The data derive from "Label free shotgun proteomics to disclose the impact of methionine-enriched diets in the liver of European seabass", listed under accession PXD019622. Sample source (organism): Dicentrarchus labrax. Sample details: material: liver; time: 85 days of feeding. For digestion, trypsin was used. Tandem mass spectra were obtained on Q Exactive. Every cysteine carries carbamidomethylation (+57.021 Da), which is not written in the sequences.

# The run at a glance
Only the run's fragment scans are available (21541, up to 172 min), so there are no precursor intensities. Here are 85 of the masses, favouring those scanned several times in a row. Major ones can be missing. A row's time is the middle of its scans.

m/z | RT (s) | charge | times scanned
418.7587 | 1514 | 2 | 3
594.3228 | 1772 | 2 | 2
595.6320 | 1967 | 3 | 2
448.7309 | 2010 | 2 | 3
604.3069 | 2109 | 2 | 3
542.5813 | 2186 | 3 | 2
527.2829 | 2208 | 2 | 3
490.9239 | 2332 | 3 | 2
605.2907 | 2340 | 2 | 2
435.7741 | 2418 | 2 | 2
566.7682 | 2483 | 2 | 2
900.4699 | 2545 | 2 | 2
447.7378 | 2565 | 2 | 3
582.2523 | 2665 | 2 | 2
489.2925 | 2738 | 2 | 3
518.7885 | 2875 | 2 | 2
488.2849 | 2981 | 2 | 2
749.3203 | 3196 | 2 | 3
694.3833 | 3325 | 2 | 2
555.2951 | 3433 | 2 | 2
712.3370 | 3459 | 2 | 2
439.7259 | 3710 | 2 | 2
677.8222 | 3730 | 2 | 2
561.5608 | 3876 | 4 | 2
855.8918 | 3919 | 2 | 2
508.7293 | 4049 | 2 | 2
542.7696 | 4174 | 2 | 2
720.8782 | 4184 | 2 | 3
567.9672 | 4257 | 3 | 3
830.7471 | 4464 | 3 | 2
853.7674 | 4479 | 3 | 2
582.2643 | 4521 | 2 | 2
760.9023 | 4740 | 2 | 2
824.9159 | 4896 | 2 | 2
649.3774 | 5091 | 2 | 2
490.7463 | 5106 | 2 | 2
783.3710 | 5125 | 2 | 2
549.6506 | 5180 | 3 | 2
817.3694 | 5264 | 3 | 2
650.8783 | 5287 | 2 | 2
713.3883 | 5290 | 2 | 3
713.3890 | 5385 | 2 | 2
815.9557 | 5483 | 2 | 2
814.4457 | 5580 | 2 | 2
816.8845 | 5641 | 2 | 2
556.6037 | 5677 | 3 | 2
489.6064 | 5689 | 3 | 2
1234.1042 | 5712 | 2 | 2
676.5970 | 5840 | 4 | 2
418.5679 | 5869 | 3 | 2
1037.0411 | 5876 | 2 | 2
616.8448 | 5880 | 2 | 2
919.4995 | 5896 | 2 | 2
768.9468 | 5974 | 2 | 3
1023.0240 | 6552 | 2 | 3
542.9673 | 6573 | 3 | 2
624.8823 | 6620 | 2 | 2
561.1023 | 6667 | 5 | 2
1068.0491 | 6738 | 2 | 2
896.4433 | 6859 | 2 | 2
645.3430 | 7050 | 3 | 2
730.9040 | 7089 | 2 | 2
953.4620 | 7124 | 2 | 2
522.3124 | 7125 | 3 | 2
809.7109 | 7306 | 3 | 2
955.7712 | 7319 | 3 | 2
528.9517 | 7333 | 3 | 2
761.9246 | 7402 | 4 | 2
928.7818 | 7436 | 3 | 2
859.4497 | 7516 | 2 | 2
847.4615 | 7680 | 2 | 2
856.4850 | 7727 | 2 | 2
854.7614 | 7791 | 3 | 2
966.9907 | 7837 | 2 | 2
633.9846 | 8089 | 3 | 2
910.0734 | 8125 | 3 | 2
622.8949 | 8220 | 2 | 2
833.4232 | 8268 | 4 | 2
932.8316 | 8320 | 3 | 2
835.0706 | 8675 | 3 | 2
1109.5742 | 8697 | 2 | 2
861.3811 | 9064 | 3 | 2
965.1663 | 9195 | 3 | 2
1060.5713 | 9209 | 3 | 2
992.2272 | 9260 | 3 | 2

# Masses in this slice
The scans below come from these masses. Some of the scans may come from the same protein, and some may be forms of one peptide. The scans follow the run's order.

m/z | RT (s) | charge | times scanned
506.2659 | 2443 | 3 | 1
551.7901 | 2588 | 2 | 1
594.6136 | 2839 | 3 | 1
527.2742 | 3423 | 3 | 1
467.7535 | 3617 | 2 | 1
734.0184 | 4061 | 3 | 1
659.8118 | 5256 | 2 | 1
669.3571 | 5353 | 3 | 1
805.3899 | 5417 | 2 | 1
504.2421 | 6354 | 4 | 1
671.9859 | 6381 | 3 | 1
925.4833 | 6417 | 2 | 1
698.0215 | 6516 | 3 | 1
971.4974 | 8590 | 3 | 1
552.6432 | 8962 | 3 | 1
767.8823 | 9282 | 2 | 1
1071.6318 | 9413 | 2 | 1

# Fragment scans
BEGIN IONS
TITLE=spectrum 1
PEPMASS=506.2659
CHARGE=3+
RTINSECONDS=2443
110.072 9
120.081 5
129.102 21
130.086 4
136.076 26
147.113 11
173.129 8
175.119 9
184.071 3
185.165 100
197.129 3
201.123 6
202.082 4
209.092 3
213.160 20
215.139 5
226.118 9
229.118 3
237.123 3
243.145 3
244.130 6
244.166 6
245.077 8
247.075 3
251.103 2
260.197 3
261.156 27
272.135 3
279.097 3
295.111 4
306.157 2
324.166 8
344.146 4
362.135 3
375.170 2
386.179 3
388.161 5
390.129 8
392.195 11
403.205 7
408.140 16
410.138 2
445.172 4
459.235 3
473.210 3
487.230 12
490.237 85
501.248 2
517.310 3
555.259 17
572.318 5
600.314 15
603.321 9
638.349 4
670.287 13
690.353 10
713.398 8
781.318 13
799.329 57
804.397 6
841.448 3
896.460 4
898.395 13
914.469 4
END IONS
Annotation: 175.119 = y1; 403.205 = y3; 490.237 = y4; 603.321 = y5; 690.353 = y6; 804.397 = y7; 324.166 = b3; 487.230 = b4; 600.314 = b5; 713.398 = b6; 914.469 = b8; 272.135 = y2-NH3; 386.179 = y3-NH3; 473.210 = y4-NH3; 306.157 = b3-H2O; 896.460 = b8-H2O; 459.235 = a4; 572.318 = a5; 388.161 = SHY internal; 501.248 = SHYI internal; 110.072 = H immonium; 136.076 = Y immonium
Candidate peptides: {"VSHYIINSISNNR": "99%"}
From: Adapter molecule crk (crk, A0A8P4K6U8)
Probable second peptide in the scan: LVEDYMNK (2+), giving 147.113 = y1; 213.160 = b2; 261.156 = y2; 392.195 = y3; 555.259 = y4; 670.287 = y5; 799.329 = y6; 898.395 = y7

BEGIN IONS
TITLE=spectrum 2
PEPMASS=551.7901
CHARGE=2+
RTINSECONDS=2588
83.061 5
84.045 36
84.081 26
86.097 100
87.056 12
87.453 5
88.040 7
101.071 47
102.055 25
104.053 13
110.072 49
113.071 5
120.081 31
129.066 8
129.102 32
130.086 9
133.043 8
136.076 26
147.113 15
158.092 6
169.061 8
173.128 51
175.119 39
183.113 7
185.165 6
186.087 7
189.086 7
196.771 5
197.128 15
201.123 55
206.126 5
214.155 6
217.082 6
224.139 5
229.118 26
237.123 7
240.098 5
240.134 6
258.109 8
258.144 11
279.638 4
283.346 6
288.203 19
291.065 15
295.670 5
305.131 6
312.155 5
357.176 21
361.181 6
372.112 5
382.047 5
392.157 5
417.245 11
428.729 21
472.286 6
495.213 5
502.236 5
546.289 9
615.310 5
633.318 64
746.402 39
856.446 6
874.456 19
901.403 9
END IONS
Annotation: 175.119 = y1; 288.203 = y2; 417.245 = y3; 546.289 = y4; 633.318 = y5; 746.402 = y6; 874.456 = y7; 229.118 = b2; 357.176 = b3; 158.092 = y1-NH3; 615.310 = y5-H2O; 856.446 = y7-H2O; 428.729 = y7-H2O 2+; 201.123 = a2; 189.086 = SE-CO internal; 217.082 = SE internal; 240.098 = EQ-H2O internal; 258.109 = EQ internal; 84.045 = E-H2O immonium; 86.097 = L/I immonium; 101.071 = Q immonium; 102.055 = E immonium
Candidate peptides: {"VEQISEELR": "99%"}
From: Endoplasmic reticulum lectin (A0A8C4DPX9)

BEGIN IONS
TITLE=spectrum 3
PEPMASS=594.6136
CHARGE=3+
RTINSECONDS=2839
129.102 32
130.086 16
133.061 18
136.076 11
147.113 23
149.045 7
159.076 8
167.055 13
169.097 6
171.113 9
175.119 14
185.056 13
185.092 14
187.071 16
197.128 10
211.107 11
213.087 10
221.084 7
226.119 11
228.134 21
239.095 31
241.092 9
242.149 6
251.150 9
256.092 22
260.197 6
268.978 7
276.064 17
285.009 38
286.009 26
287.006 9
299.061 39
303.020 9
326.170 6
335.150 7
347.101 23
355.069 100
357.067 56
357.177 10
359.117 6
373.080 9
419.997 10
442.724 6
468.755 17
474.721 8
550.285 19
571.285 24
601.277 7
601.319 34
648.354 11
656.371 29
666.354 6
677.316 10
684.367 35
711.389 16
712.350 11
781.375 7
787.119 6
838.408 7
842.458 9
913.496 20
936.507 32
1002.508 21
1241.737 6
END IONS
Annotation: 147.113 = y1; 260.197 = y2; 711.389 = y5; 936.507 = y7; 468.755 = y7 2+; 228.134 = b2; 357.177 = b3; 129.102 = y1-H2O; 130.086 = y1-NH3; 211.107 = b2-NH3
Candidate peptides: {"VQEMGEGDPQWQHIK": "90%"}
From: Endoplasmic reticulum lectin (A0A8C4DPX9)

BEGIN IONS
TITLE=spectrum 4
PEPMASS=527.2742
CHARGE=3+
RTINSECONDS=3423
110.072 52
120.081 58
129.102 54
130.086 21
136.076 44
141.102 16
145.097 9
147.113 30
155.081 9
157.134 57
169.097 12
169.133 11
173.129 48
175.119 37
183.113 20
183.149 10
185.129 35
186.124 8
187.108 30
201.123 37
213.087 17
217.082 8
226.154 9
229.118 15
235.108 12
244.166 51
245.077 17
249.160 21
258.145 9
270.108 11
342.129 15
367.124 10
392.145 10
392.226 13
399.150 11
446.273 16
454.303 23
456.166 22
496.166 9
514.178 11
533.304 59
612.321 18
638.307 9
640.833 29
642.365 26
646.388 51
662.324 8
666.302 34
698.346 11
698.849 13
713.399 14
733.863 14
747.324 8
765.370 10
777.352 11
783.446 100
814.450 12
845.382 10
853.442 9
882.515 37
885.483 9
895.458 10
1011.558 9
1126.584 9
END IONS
Annotation: 175.119 = y1; 446.273 = y4; 533.304 = y5; 646.388 = y6; 783.446 = y7; 392.226 = y7 2+; 882.515 = y8; 1011.558 = y9; 1126.584 = y10; 612.321 = y11 2+; 640.833 = y12 2+; 698.346 = y13 2+; 733.863 = y14 2+; 185.129 = b2; 157.134 = a2; 270.108 = DGP internal; 342.129 = PDE internal; 399.150 = GPDE internal; 110.072 = H immonium; 698.849 = y13 2+ isotope
Candidate peptides: {"IADGPDEVHLSSIAR": "99%"}
From: Acyl-CoA dehydrogenase family member 11 (ACAD11, E6ZIY7)

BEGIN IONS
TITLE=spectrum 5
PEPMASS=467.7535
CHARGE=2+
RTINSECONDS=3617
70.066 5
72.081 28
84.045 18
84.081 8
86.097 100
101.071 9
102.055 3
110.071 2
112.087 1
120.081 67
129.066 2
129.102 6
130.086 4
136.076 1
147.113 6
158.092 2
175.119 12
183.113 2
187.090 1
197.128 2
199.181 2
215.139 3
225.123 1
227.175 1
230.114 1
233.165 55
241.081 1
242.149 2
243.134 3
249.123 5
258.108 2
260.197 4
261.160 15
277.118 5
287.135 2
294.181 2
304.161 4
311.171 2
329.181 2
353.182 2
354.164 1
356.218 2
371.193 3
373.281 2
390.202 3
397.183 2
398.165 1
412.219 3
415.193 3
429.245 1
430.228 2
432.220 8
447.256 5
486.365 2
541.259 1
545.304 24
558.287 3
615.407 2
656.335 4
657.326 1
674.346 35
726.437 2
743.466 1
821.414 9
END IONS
Annotation: 175.119 = y1; 304.161 = y2; 432.220 = y3; 545.304 = y4; 674.346 = y5; 821.414 = y6; 261.160 = b2; 390.202 = b3; 158.092 = y1-NH3; 287.135 = y2-NH3; 415.193 = y3-NH3; 656.335 = y5-H2O; 657.326 = y5-NH3; 233.165 = a2; 215.139 = EL-CO internal; 225.123 = EL-H2O internal; 230.114 = QE-CO internal; 242.149 = LQ internal; 243.134 = EL internal; 249.123 = FE-CO internal; 258.108 = QE internal; 277.118 = FE internal; 353.182 = ELQ-H2O internal; 371.193 = ELQ internal; 84.045 = E-H2O immonium; 86.097 = L/I immonium; 101.071 = Q immonium; 102.055 = E immonium; 112.087 = R-NH3 immonium; 120.081 = F immonium
Candidate peptides: {"LFELQER": "99%"}
From: Vitamin K-dependent gamma-carboxylase (ggcx, A0A8C4GZB5)
Probable second peptide in the scan: KAETQVQELLLK (3+), giving 147.113 = y1; 260.197 = y2; 329.181 = b3; 373.281 = y3; 430.228 = b4; 486.365 = y4; 558.287 = b5; 615.407 = y5; 743.466 = y6

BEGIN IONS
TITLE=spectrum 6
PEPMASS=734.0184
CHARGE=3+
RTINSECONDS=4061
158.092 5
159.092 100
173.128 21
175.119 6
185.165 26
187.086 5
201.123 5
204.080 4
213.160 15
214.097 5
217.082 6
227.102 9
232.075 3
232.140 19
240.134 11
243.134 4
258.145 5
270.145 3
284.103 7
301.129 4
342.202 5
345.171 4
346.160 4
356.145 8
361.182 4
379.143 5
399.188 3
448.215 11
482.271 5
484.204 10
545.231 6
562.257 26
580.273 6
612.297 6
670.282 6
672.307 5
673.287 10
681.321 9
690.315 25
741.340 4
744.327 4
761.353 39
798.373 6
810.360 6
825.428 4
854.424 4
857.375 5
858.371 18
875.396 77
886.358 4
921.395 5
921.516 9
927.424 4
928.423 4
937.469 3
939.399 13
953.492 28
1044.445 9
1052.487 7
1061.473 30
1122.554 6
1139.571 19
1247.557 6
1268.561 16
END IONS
Annotation: 175.119 = y1; 232.140 = y2; 361.182 = y3; 448.215 = y4; 562.257 = y5; 690.315 = y6; 761.353 = y7; 875.396 = y8; 1061.473 = y9; 1247.557 = y10; 213.160 = b2; 342.202 = b3; 825.428 = b7; 953.492 = b8; 1139.571 = b9; 158.092 = y1-NH3; 545.231 = y5-NH3; 672.307 = y6-H2O; 673.287 = y6-NH3; 744.327 = y7-NH3; 858.371 = y8-NH3; 1044.445 = y9-NH3; 1122.554 = b9-NH3; 185.165 = a2; 217.082 = SE internal; 227.102 = PE internal; 240.134 = EK-H2O internal; 243.134 = LE internal; 258.145 = EK internal; 301.129 = WN internal; 356.145 = PEE internal; 484.204 = PEEQ internal; 670.282 = PEEQW internal; 159.092 = W immonium
Candidate peptides: {"VLEKPEEQWWNAQNSEGR": "99%"}
From: Adapter molecule crk (crk, A0A8P4K6U8)

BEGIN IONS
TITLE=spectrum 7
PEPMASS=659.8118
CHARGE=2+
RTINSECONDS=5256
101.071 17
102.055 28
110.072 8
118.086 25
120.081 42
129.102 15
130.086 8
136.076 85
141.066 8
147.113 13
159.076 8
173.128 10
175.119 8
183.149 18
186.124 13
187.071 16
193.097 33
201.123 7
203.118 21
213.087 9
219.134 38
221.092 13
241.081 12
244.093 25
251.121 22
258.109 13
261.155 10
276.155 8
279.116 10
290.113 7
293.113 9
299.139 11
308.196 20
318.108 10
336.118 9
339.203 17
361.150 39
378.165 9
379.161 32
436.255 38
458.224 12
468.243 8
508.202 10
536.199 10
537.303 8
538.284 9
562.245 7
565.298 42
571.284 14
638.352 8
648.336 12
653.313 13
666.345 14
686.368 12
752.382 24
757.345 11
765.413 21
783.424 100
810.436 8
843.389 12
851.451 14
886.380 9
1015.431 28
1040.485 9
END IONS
Annotation: 118.086 = y1; 219.134 = y2; 686.368 = y6; 783.424 = y7; 187.071 = b2; 244.093 = b3; 536.199 = b5; 843.389 = b8; 201.123 = y2-H2O; 458.224 = y4-H2O; 765.413 = y7-H2O; 159.076 = a2; 508.202 = a5; 308.196 = PPI internal; 336.118 = DGY internal; 339.203 = PIQ internal; 436.255 = PPIQ internal; 468.243 = PIQE internal; 565.298 = PPIQE internal; 666.345 = PPIQET internal; 101.071 = Q immonium; 102.055 = E immonium; 136.076 = Y immonium
Candidate peptides: {"ADGYEPPIQETV": "99%"}
From: Small ribosomal subunit protein eS1 (RPS3A, A0A8C4I3I6)

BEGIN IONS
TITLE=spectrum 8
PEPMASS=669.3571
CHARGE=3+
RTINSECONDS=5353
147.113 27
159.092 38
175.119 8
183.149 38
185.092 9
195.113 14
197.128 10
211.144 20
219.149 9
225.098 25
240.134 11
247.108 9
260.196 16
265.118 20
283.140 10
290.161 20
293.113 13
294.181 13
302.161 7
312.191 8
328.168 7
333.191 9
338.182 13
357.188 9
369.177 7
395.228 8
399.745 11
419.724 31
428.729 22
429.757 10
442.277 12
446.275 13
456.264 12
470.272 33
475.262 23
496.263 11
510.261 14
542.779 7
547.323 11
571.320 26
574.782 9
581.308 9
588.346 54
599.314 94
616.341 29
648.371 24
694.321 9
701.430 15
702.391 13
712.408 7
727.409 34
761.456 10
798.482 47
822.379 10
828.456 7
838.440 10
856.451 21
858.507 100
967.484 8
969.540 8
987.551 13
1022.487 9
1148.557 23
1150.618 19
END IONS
Annotation: 147.113 = y1; 260.196 = y2; 446.275 = y3; 547.323 = y4; 648.371 = y5; 761.456 = y6; 858.507 = y7; 429.757 = y7 2+; 987.551 = y8; 1150.618 = y9; 357.188 = b3; 470.272 = b4; 599.314 = b5; 727.409 = b6; 856.451 = b7; 428.729 = b7 2+; 510.261 = b8 2+; 1148.557 = b9; 574.782 = b9 2+; 969.540 = y8-H2O; 581.308 = b5-H2O; 838.440 = b7-H2O; 419.724 = b7-H2O 2+; 442.277 = a4; 571.320 = a5; 828.456 = a7; 183.149 = PL-CO internal; 211.144 = PL internal; 265.118 = EY-CO internal; 293.113 = EY internal; 294.181 = PLT-H2O internal; 312.191 = PLT internal; 159.092 = W immonium
Candidate peptides: {"REALEKEYEPLTTWLK": "99%"}
From: Endoplasmin (A0A8C4HS86)

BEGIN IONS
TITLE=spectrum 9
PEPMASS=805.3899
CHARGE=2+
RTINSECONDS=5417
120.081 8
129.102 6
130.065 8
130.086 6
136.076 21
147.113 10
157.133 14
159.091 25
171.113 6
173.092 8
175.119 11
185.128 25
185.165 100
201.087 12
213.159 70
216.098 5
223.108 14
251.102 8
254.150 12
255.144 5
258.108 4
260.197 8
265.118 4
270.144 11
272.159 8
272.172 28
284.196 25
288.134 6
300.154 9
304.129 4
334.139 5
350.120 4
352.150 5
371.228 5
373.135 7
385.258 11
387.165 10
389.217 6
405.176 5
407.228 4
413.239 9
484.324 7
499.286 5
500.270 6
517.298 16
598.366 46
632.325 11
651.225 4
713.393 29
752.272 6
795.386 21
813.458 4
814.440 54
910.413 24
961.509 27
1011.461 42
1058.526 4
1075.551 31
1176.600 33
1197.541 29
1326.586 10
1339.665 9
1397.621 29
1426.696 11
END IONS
Annotation: 147.113 = y1; 260.197 = y2; 517.298 = y4; 632.325 = y5; 795.386 = y6; 910.413 = y7; 1011.461 = y8; 1197.541 = y9; 1326.586 = y10; 1397.621 = y11; 213.159 = b2; 284.196 = b3; 413.239 = b4; 129.102 = y1-H2O; 130.086 = y1-NH3; 371.228 = y3-H2O; 499.286 = y4-H2O; 500.270 = y4-NH3; 185.165 = a2; 171.113 = VA internal; 173.092 = AE-CO internal; 201.087 = AE internal; 258.108 = QE internal; 288.134 = WT internal; 300.154 = VAE internal; 373.135 = DQE internal; 387.165 = AEW internal; 136.076 = Y immonium; 159.091 = W immonium
Candidate peptides: {"IVAEWTDYDQEIK": "99%"}
From: UDP-glucose ceramide glucosyltransferase-like 1 (uggt1, A0A8C4EPZ9)
Probable second peptide in the scan: IASYTNFTNNVLPR (2+), giving 175.119 = y1; 185.128 = b2; 272.159 = b3; 272.172 = y2; 385.258 = y3; 484.324 = y4; 598.366 = y5; 813.458 = y7

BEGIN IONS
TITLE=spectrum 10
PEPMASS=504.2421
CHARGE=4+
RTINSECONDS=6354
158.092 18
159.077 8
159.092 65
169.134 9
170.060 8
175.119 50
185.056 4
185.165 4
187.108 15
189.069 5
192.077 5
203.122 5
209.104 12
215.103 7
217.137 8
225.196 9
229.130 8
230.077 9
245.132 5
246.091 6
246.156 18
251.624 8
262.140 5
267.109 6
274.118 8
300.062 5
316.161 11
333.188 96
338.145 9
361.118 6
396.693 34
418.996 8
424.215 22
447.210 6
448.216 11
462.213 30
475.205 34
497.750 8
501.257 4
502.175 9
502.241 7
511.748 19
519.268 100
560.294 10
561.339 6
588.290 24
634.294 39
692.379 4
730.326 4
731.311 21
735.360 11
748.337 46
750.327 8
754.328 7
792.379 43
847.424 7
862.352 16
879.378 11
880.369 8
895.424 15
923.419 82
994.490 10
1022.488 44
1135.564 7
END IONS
Annotation: 175.119 = y1; 246.156 = y2; 333.188 = y3; 519.268 = y4; 634.294 = y5; 748.337 = y6; 879.378 = y7; 209.104 = b2; 338.145 = b3; 475.205 = b4; 588.290 = b5; 735.360 = b6; 792.379 = b7; 396.693 = b7 2+; 923.419 = b8; 462.213 = b8 2+; 1022.488 = b9; 511.748 = b9 2+; 1135.564 = b10; 158.092 = y1-NH3; 229.130 = y2-NH3; 316.161 = y3-NH3; 501.257 = y4-H2O; 502.241 = y4-NH3; 251.624 = y4-NH3 2+; 730.326 = y6-H2O; 731.311 = y6-NH3; 862.352 = y7-NH3; 447.210 = a4; 560.294 = a5; 895.424 = a8; 994.490 = a9; 159.077 = SA internal; 189.069 = GM internal; 217.137 = LM-CO internal; 230.077 = ND internal; 245.132 = LM internal; 246.091 = MN internal; 267.109 = HE internal; 274.118 = WS internal; 361.118 = MND internal; 159.092 = W immonium
Candidate peptides: {"AHEHIFGMVLMNDWSAR": "99%"}
From: Fumarylacetoacetase (fah, A0A8C4E9U9)

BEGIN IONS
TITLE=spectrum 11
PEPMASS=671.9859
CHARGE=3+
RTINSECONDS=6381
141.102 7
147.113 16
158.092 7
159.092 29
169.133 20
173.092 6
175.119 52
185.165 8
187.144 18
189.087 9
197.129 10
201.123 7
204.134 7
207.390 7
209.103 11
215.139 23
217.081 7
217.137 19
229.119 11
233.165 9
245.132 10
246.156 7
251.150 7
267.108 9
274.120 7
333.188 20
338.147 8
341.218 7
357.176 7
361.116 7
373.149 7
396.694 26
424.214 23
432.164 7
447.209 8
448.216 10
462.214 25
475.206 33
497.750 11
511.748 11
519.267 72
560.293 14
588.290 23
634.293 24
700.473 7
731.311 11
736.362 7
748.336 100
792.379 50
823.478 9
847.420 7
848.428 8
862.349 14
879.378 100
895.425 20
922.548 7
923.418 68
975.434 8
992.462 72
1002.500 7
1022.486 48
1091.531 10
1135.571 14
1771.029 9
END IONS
The same neutral mass as scan 10, in a different charge state and at about the same time. The peaks in common include that scan's b10, y1, y2, y3, y4, y5, y6 and y7.
Annotation: 175.119 = y1; 246.156 = y2; 333.188 = y3; 519.267 = y4; 634.293 = y5; 748.336 = y6; 879.378 = y7; 992.462 = y8; 1091.531 = y9; 209.103 = b2; 338.147 = b3; 475.206 = b4; 588.290 = b5; 792.379 = b7; 396.694 = b7 2+; 923.418 = b8; 462.214 = b8 2+; 1022.486 = b9; 511.748 = b9 2+; 1135.571 = b10; 158.092 = y1-NH3; 731.311 = y6-NH3; 862.349 = y7-NH3; 975.434 = y8-NH3; 447.209 = a4; 560.293 = a5; 895.425 = a8; 217.137 = LM-CO internal; 245.132 = LM internal; 251.150 = HI internal; 267.108 = HE internal; 274.120 = WS internal; 361.116 = MND internal; 159.092 = W immonium
Candidate peptides: {"AHEHIFGMVLMNDWSAR": "99%"}
From: Fumarylacetoacetase (fah, A0A8C4E9U9)

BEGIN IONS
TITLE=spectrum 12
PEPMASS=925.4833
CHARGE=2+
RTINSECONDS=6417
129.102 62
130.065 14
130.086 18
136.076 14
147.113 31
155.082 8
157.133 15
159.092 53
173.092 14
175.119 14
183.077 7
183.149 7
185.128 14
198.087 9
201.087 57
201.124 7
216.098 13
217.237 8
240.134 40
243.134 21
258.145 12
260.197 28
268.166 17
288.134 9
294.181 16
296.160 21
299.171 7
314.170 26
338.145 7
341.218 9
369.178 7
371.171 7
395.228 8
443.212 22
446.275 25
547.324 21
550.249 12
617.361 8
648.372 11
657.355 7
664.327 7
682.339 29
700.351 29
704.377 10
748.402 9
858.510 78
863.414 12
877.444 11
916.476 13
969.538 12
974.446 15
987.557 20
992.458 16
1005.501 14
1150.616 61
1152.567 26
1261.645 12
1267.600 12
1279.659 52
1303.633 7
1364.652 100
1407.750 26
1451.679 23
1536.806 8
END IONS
Relative to scan 8, the neutral mass is about 156.10 Da lighter. Recurring here: that scan's y1, y2, y3, y4, y5, y7, y8 and y9. Shifted by that mass: scan 8's b3 to 201.087 (b2 here), b4 to 314.170 (b3 here), b5 to 443.212 (b4 here), b7 to 700.351 (b6 here), b9 to 992.458 (b8 here).
Annotation: 147.113 = y1; 260.197 = y2; 446.275 = y3; 547.324 = y4; 648.372 = y5; 858.510 = y7; 987.557 = y8; 1150.616 = y9; 1279.659 = y10; 1407.750 = y11; 704.377 = y11 2+; 1536.806 = y12; 201.087 = b2; 314.170 = b3; 443.212 = b4; 700.351 = b6; 863.414 = b7; 992.458 = b8; 1303.633 = b11; 129.102 = y1-H2O; 130.086 = y1-NH3; 969.538 = y8-H2O; 1261.645 = y10-H2O; 183.077 = b2-H2O; 296.160 = b3-H2O; 682.339 = b6-H2O; 974.446 = b8-H2O; 173.092 = a2; 916.476 = parent-H2O 2+; 240.134 = EK-H2O internal; 243.134 = LE internal; 258.145 = EK internal; 288.134 = TW internal; 550.249 = EKEY internal; 136.076 = Y immonium; 159.092 = W immonium
Candidate peptides: {"EALEKEYEPLTTWLK": "99%"}
From: Endoplasmin (A0A8C4HS86)
Probable second peptide in the scan: LANTSPDFQEMSLLER (2+), giving 175.119 = y1; 185.128 = b2; 299.171 = b3; 617.361 = y5; 748.402 = y6; 877.444 = y7; 1005.501 = y8; 1152.567 = y9; 1267.600 = y10; 1364.652 = y11; 1451.679 = y12

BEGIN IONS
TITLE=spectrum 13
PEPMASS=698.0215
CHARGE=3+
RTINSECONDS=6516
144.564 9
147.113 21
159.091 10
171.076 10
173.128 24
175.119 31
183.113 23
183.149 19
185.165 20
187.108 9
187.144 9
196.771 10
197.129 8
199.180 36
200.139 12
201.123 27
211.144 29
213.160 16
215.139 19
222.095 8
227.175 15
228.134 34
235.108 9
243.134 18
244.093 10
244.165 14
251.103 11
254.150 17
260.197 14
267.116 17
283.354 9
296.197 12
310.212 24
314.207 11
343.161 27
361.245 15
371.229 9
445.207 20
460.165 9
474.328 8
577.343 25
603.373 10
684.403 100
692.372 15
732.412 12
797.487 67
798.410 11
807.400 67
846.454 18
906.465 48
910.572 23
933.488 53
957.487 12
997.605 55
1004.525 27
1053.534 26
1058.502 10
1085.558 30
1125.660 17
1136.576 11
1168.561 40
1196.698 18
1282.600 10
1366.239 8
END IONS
Annotation: 147.113 = y1; 260.197 = y2; 361.245 = y3; 474.328 = y4; 603.373 = y5; 732.412 = y6; 846.454 = y7; 933.488 = y8; 1004.525 = y9; 227.175 = b2; 314.207 = b3; 957.487 = b9; 296.197 = b3-H2O; 199.180 = a2
Candidate peptides: {"LLSLTNEDAMASNEELTIK": "99%"}
From: Endoplasmin (A0A8C4HS86)

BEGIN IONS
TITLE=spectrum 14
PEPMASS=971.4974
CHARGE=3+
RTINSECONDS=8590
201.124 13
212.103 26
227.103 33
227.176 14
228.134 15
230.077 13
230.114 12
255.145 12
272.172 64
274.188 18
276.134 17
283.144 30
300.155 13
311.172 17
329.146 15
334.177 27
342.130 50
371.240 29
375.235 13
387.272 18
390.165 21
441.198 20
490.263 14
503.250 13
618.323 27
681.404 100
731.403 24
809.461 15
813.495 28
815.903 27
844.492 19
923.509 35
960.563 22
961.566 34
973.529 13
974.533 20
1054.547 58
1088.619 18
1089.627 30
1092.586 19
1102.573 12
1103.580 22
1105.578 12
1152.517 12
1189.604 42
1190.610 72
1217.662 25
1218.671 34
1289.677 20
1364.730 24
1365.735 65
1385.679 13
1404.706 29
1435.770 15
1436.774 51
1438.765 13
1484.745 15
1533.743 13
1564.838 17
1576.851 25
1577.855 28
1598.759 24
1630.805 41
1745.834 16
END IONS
Annotation: 272.172 = y2; 371.240 = y3; 681.404 = y6; 809.461 = y7; 923.509 = y8; 1054.547 = y9; 334.177 = b3; 1598.759 = b15; 1745.834 = b16; 255.145 = y2-NH3; 300.155 = LGE internal; 311.172 = PNV internal
Candidate peptides: {"AVYLGELATDHDVVDFIMNQPNVVPR": "90%"}
From: UDP-glucose ceramide glucosyltransferase-like 1 (uggt1, A0A8C4EPZ9)

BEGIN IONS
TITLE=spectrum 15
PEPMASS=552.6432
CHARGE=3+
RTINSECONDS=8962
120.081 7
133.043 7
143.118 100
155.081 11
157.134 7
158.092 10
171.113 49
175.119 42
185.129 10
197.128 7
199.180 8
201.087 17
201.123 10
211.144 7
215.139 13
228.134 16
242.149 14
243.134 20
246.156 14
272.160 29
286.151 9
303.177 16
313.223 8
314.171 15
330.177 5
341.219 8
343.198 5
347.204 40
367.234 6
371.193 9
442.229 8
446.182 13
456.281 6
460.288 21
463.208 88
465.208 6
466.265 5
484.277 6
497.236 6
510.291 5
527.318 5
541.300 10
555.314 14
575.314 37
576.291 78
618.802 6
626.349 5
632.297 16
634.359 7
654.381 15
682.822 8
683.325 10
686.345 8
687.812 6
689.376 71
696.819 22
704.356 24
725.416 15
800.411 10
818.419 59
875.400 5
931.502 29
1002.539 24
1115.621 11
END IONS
Annotation: 175.119 = y1; 303.177 = y2; 463.208 = y3; 576.291 = y4; 689.376 = y5; 818.419 = y6; 931.502 = y7; 1002.539 = y8; 1115.621 = y9; 171.113 = b2; 228.134 = b3; 341.219 = b4; 541.300 = b6; 654.381 = b7; 725.416 = b8; 158.092 = y1-NH3; 286.151 = y2-NH3; 446.182 = y3-NH3; 800.411 = y6-H2O; 143.118 = a2; 313.223 = a4; 157.134 = LA-CO internal; 185.129 = LA internal; 201.087 = AE internal; 215.139 = EL-CO internal; 242.149 = GLA internal; 243.134 = EL internal; 314.171 = LAE internal; 371.193 = GLAE internal; 133.043 = C(cam) immonium
Candidate peptides: {"AVGLAELALELLCQR": "99%"}
From: Acyl-CoA dehydrogenase family member 11 (ACAD11, E6ZIY7)

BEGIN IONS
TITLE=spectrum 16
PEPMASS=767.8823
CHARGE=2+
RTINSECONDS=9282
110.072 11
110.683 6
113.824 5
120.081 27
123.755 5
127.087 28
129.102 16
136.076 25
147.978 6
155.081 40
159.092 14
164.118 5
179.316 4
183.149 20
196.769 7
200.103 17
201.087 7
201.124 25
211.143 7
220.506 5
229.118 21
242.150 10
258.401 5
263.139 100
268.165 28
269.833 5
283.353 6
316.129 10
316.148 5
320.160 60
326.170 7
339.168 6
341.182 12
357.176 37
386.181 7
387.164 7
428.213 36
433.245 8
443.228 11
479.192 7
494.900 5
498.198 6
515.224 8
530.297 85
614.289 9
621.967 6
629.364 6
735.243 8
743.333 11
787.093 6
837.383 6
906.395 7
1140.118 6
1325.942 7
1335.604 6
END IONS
Annotation: 263.139 = y2; 320.160 = y3; 433.245 = y4; 530.297 = y5; 629.364 = y6; 229.118 = b2; 357.176 = b3; 428.213 = b4; 614.289 = b5; 743.333 = b6; 906.395 = b7; 339.168 = b3-H2O; 201.124 = a2; 127.087 = GP-CO internal; 155.081 = GP internal; 183.149 = PL-CO internal; 200.103 = QA internal; 211.143 = PL internal; 242.150 = IQ internal; 268.165 = PLG internal; 316.129 = WE internal; 386.181 = QAW internal; 387.164 = AWE internal; 479.192 = WEY internal; 515.224 = QAWE internal; 120.081 = F immonium; 136.076 = Y immonium; 159.092 = W immonium
Candidate peptides: {"DIQAWEYVPLGPF": "99%"}
From: Fumarylacetoacetase (fah, A0A8C4E9U9)

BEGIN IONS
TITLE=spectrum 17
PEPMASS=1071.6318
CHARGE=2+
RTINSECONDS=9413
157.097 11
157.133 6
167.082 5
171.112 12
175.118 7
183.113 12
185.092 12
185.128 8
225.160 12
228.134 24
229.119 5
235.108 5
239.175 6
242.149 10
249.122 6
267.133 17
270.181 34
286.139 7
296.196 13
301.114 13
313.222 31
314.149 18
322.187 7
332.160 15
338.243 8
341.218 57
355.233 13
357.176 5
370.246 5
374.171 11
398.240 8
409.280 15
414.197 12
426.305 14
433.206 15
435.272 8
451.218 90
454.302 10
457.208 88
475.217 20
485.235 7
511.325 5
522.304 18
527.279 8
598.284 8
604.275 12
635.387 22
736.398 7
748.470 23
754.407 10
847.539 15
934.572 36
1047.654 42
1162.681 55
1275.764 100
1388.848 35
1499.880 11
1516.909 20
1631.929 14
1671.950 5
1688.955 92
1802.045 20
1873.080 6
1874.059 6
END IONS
Annotation: 175.118 = y1; 322.187 = y2; 435.272 = y3; 522.304 = y4; 635.387 = y5; 748.470 = y6; 847.539 = y7; 934.572 = y8; 1047.654 = y9; 1162.681 = y10; 1275.764 = y11; 1388.848 = y12; 1516.909 = y13; 1631.929 = y14; 1688.955 = y15; 1802.045 = y16; 1873.080 = y17; 171.112 = b2; 270.181 = b3; 341.218 = b4; 454.302 = b5; 511.325 = b6; 754.407 = b8; 1499.880 = y13-NH3; 736.398 = b8-H2O; 313.222 = a4; 426.305 = a5; 157.097 = GV internal; 157.133 = AI-CO internal; 185.128 = AI internal; 228.134 = GVA internal; 229.119 = LD internal; 242.149 = QI internal; 286.139 = IGD internal; 301.114 = GDQ internal; 355.233 = QIL internal; 357.176 = DQI internal; 414.197 = IGDQ internal
Candidate peptides: {"IGVAIGDQILDLSVILSLFR": "99%"}
From: Fumarylacetoacetase (fah, A0A8C4E9U9)

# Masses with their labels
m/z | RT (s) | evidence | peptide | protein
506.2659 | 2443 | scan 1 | VSHYIINSISNNR | crk
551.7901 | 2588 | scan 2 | VEQISEELR | Endoplasmic reticulum lectin (A0A8C4DPX9)
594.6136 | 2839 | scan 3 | VQEMGEGDPQWQHIK | Endoplasmic reticulum lectin (A0A8C4DPX9)
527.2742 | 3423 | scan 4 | IADGPDEVHLSSIAR | ACAD11
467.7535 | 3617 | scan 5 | LFELQER | ggcx
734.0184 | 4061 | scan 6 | VLEKPEEQWWNAQNSEGR | crk
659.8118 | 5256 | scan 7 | ADGYEPPIQETV | RPS3A
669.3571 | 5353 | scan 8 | REALEKEYEPLTTWLK | Endoplasmin (A0A8C4HS86)
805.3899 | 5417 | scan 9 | IVAEWTDYDQEIK | uggt1
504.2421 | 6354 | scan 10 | AHEHIFGMVLMNDWSAR | fah
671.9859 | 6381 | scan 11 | AHEHIFGMVLMNDWSAR | fah
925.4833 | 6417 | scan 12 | EALEKEYEPLTTWLK | Endoplasmin (A0A8C4HS86)
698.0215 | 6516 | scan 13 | LLSLTNEDAMASNEELTIK | Endoplasmin (A0A8C4HS86)
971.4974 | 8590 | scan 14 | AVYLGELATDHDVVDFIMNQPNVVPR | uggt1
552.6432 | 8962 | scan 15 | AVGLAELALELLCQR | ACAD11
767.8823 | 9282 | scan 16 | DIQAWEYVPLGPF | fah
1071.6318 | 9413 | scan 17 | IGVAIGDQILDLSVILSLFR | fah

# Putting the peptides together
- Scans 1 and 6: 2 peptides of Adapter molecule crk (crk, A0A8P4K6U8). These scans cover residues 57-69 and 161-178 of its 315 residues.
- Scans 2 and 3: 2 peptides of Endoplasmic reticulum lectin (A0A8C4DPX9). These scans cover residues 300-308 and 596-610 of its 707 residues.
- Scans 4 and 15: 2 peptides of Acyl-CoA dehydrogenase family member 11 (ACAD11, E6ZIY7). These scans cover residues 647-661 and 760-774 of its 788 residues.
- Scans 8, 12 and 13: 3 peptides of Endoplasmin (A0A8C4HS86). These scans cover residues 117-135 and 611-626 of its 801 residues.
- Scans 9 and 14: 2 peptides of UDP-glucose ceramide glucosyltransferase-like 1 (uggt1, A0A8C4EPZ9). These scans cover residues 660-685 and 1501-1513 of its 1538 residues.
- Scans 10, 11, 16 and 17: 3 peptides of Fumarylacetoacetase (fah, A0A8C4E9U9). These scans cover residues 53-72 and 241-270 of its 438 residues.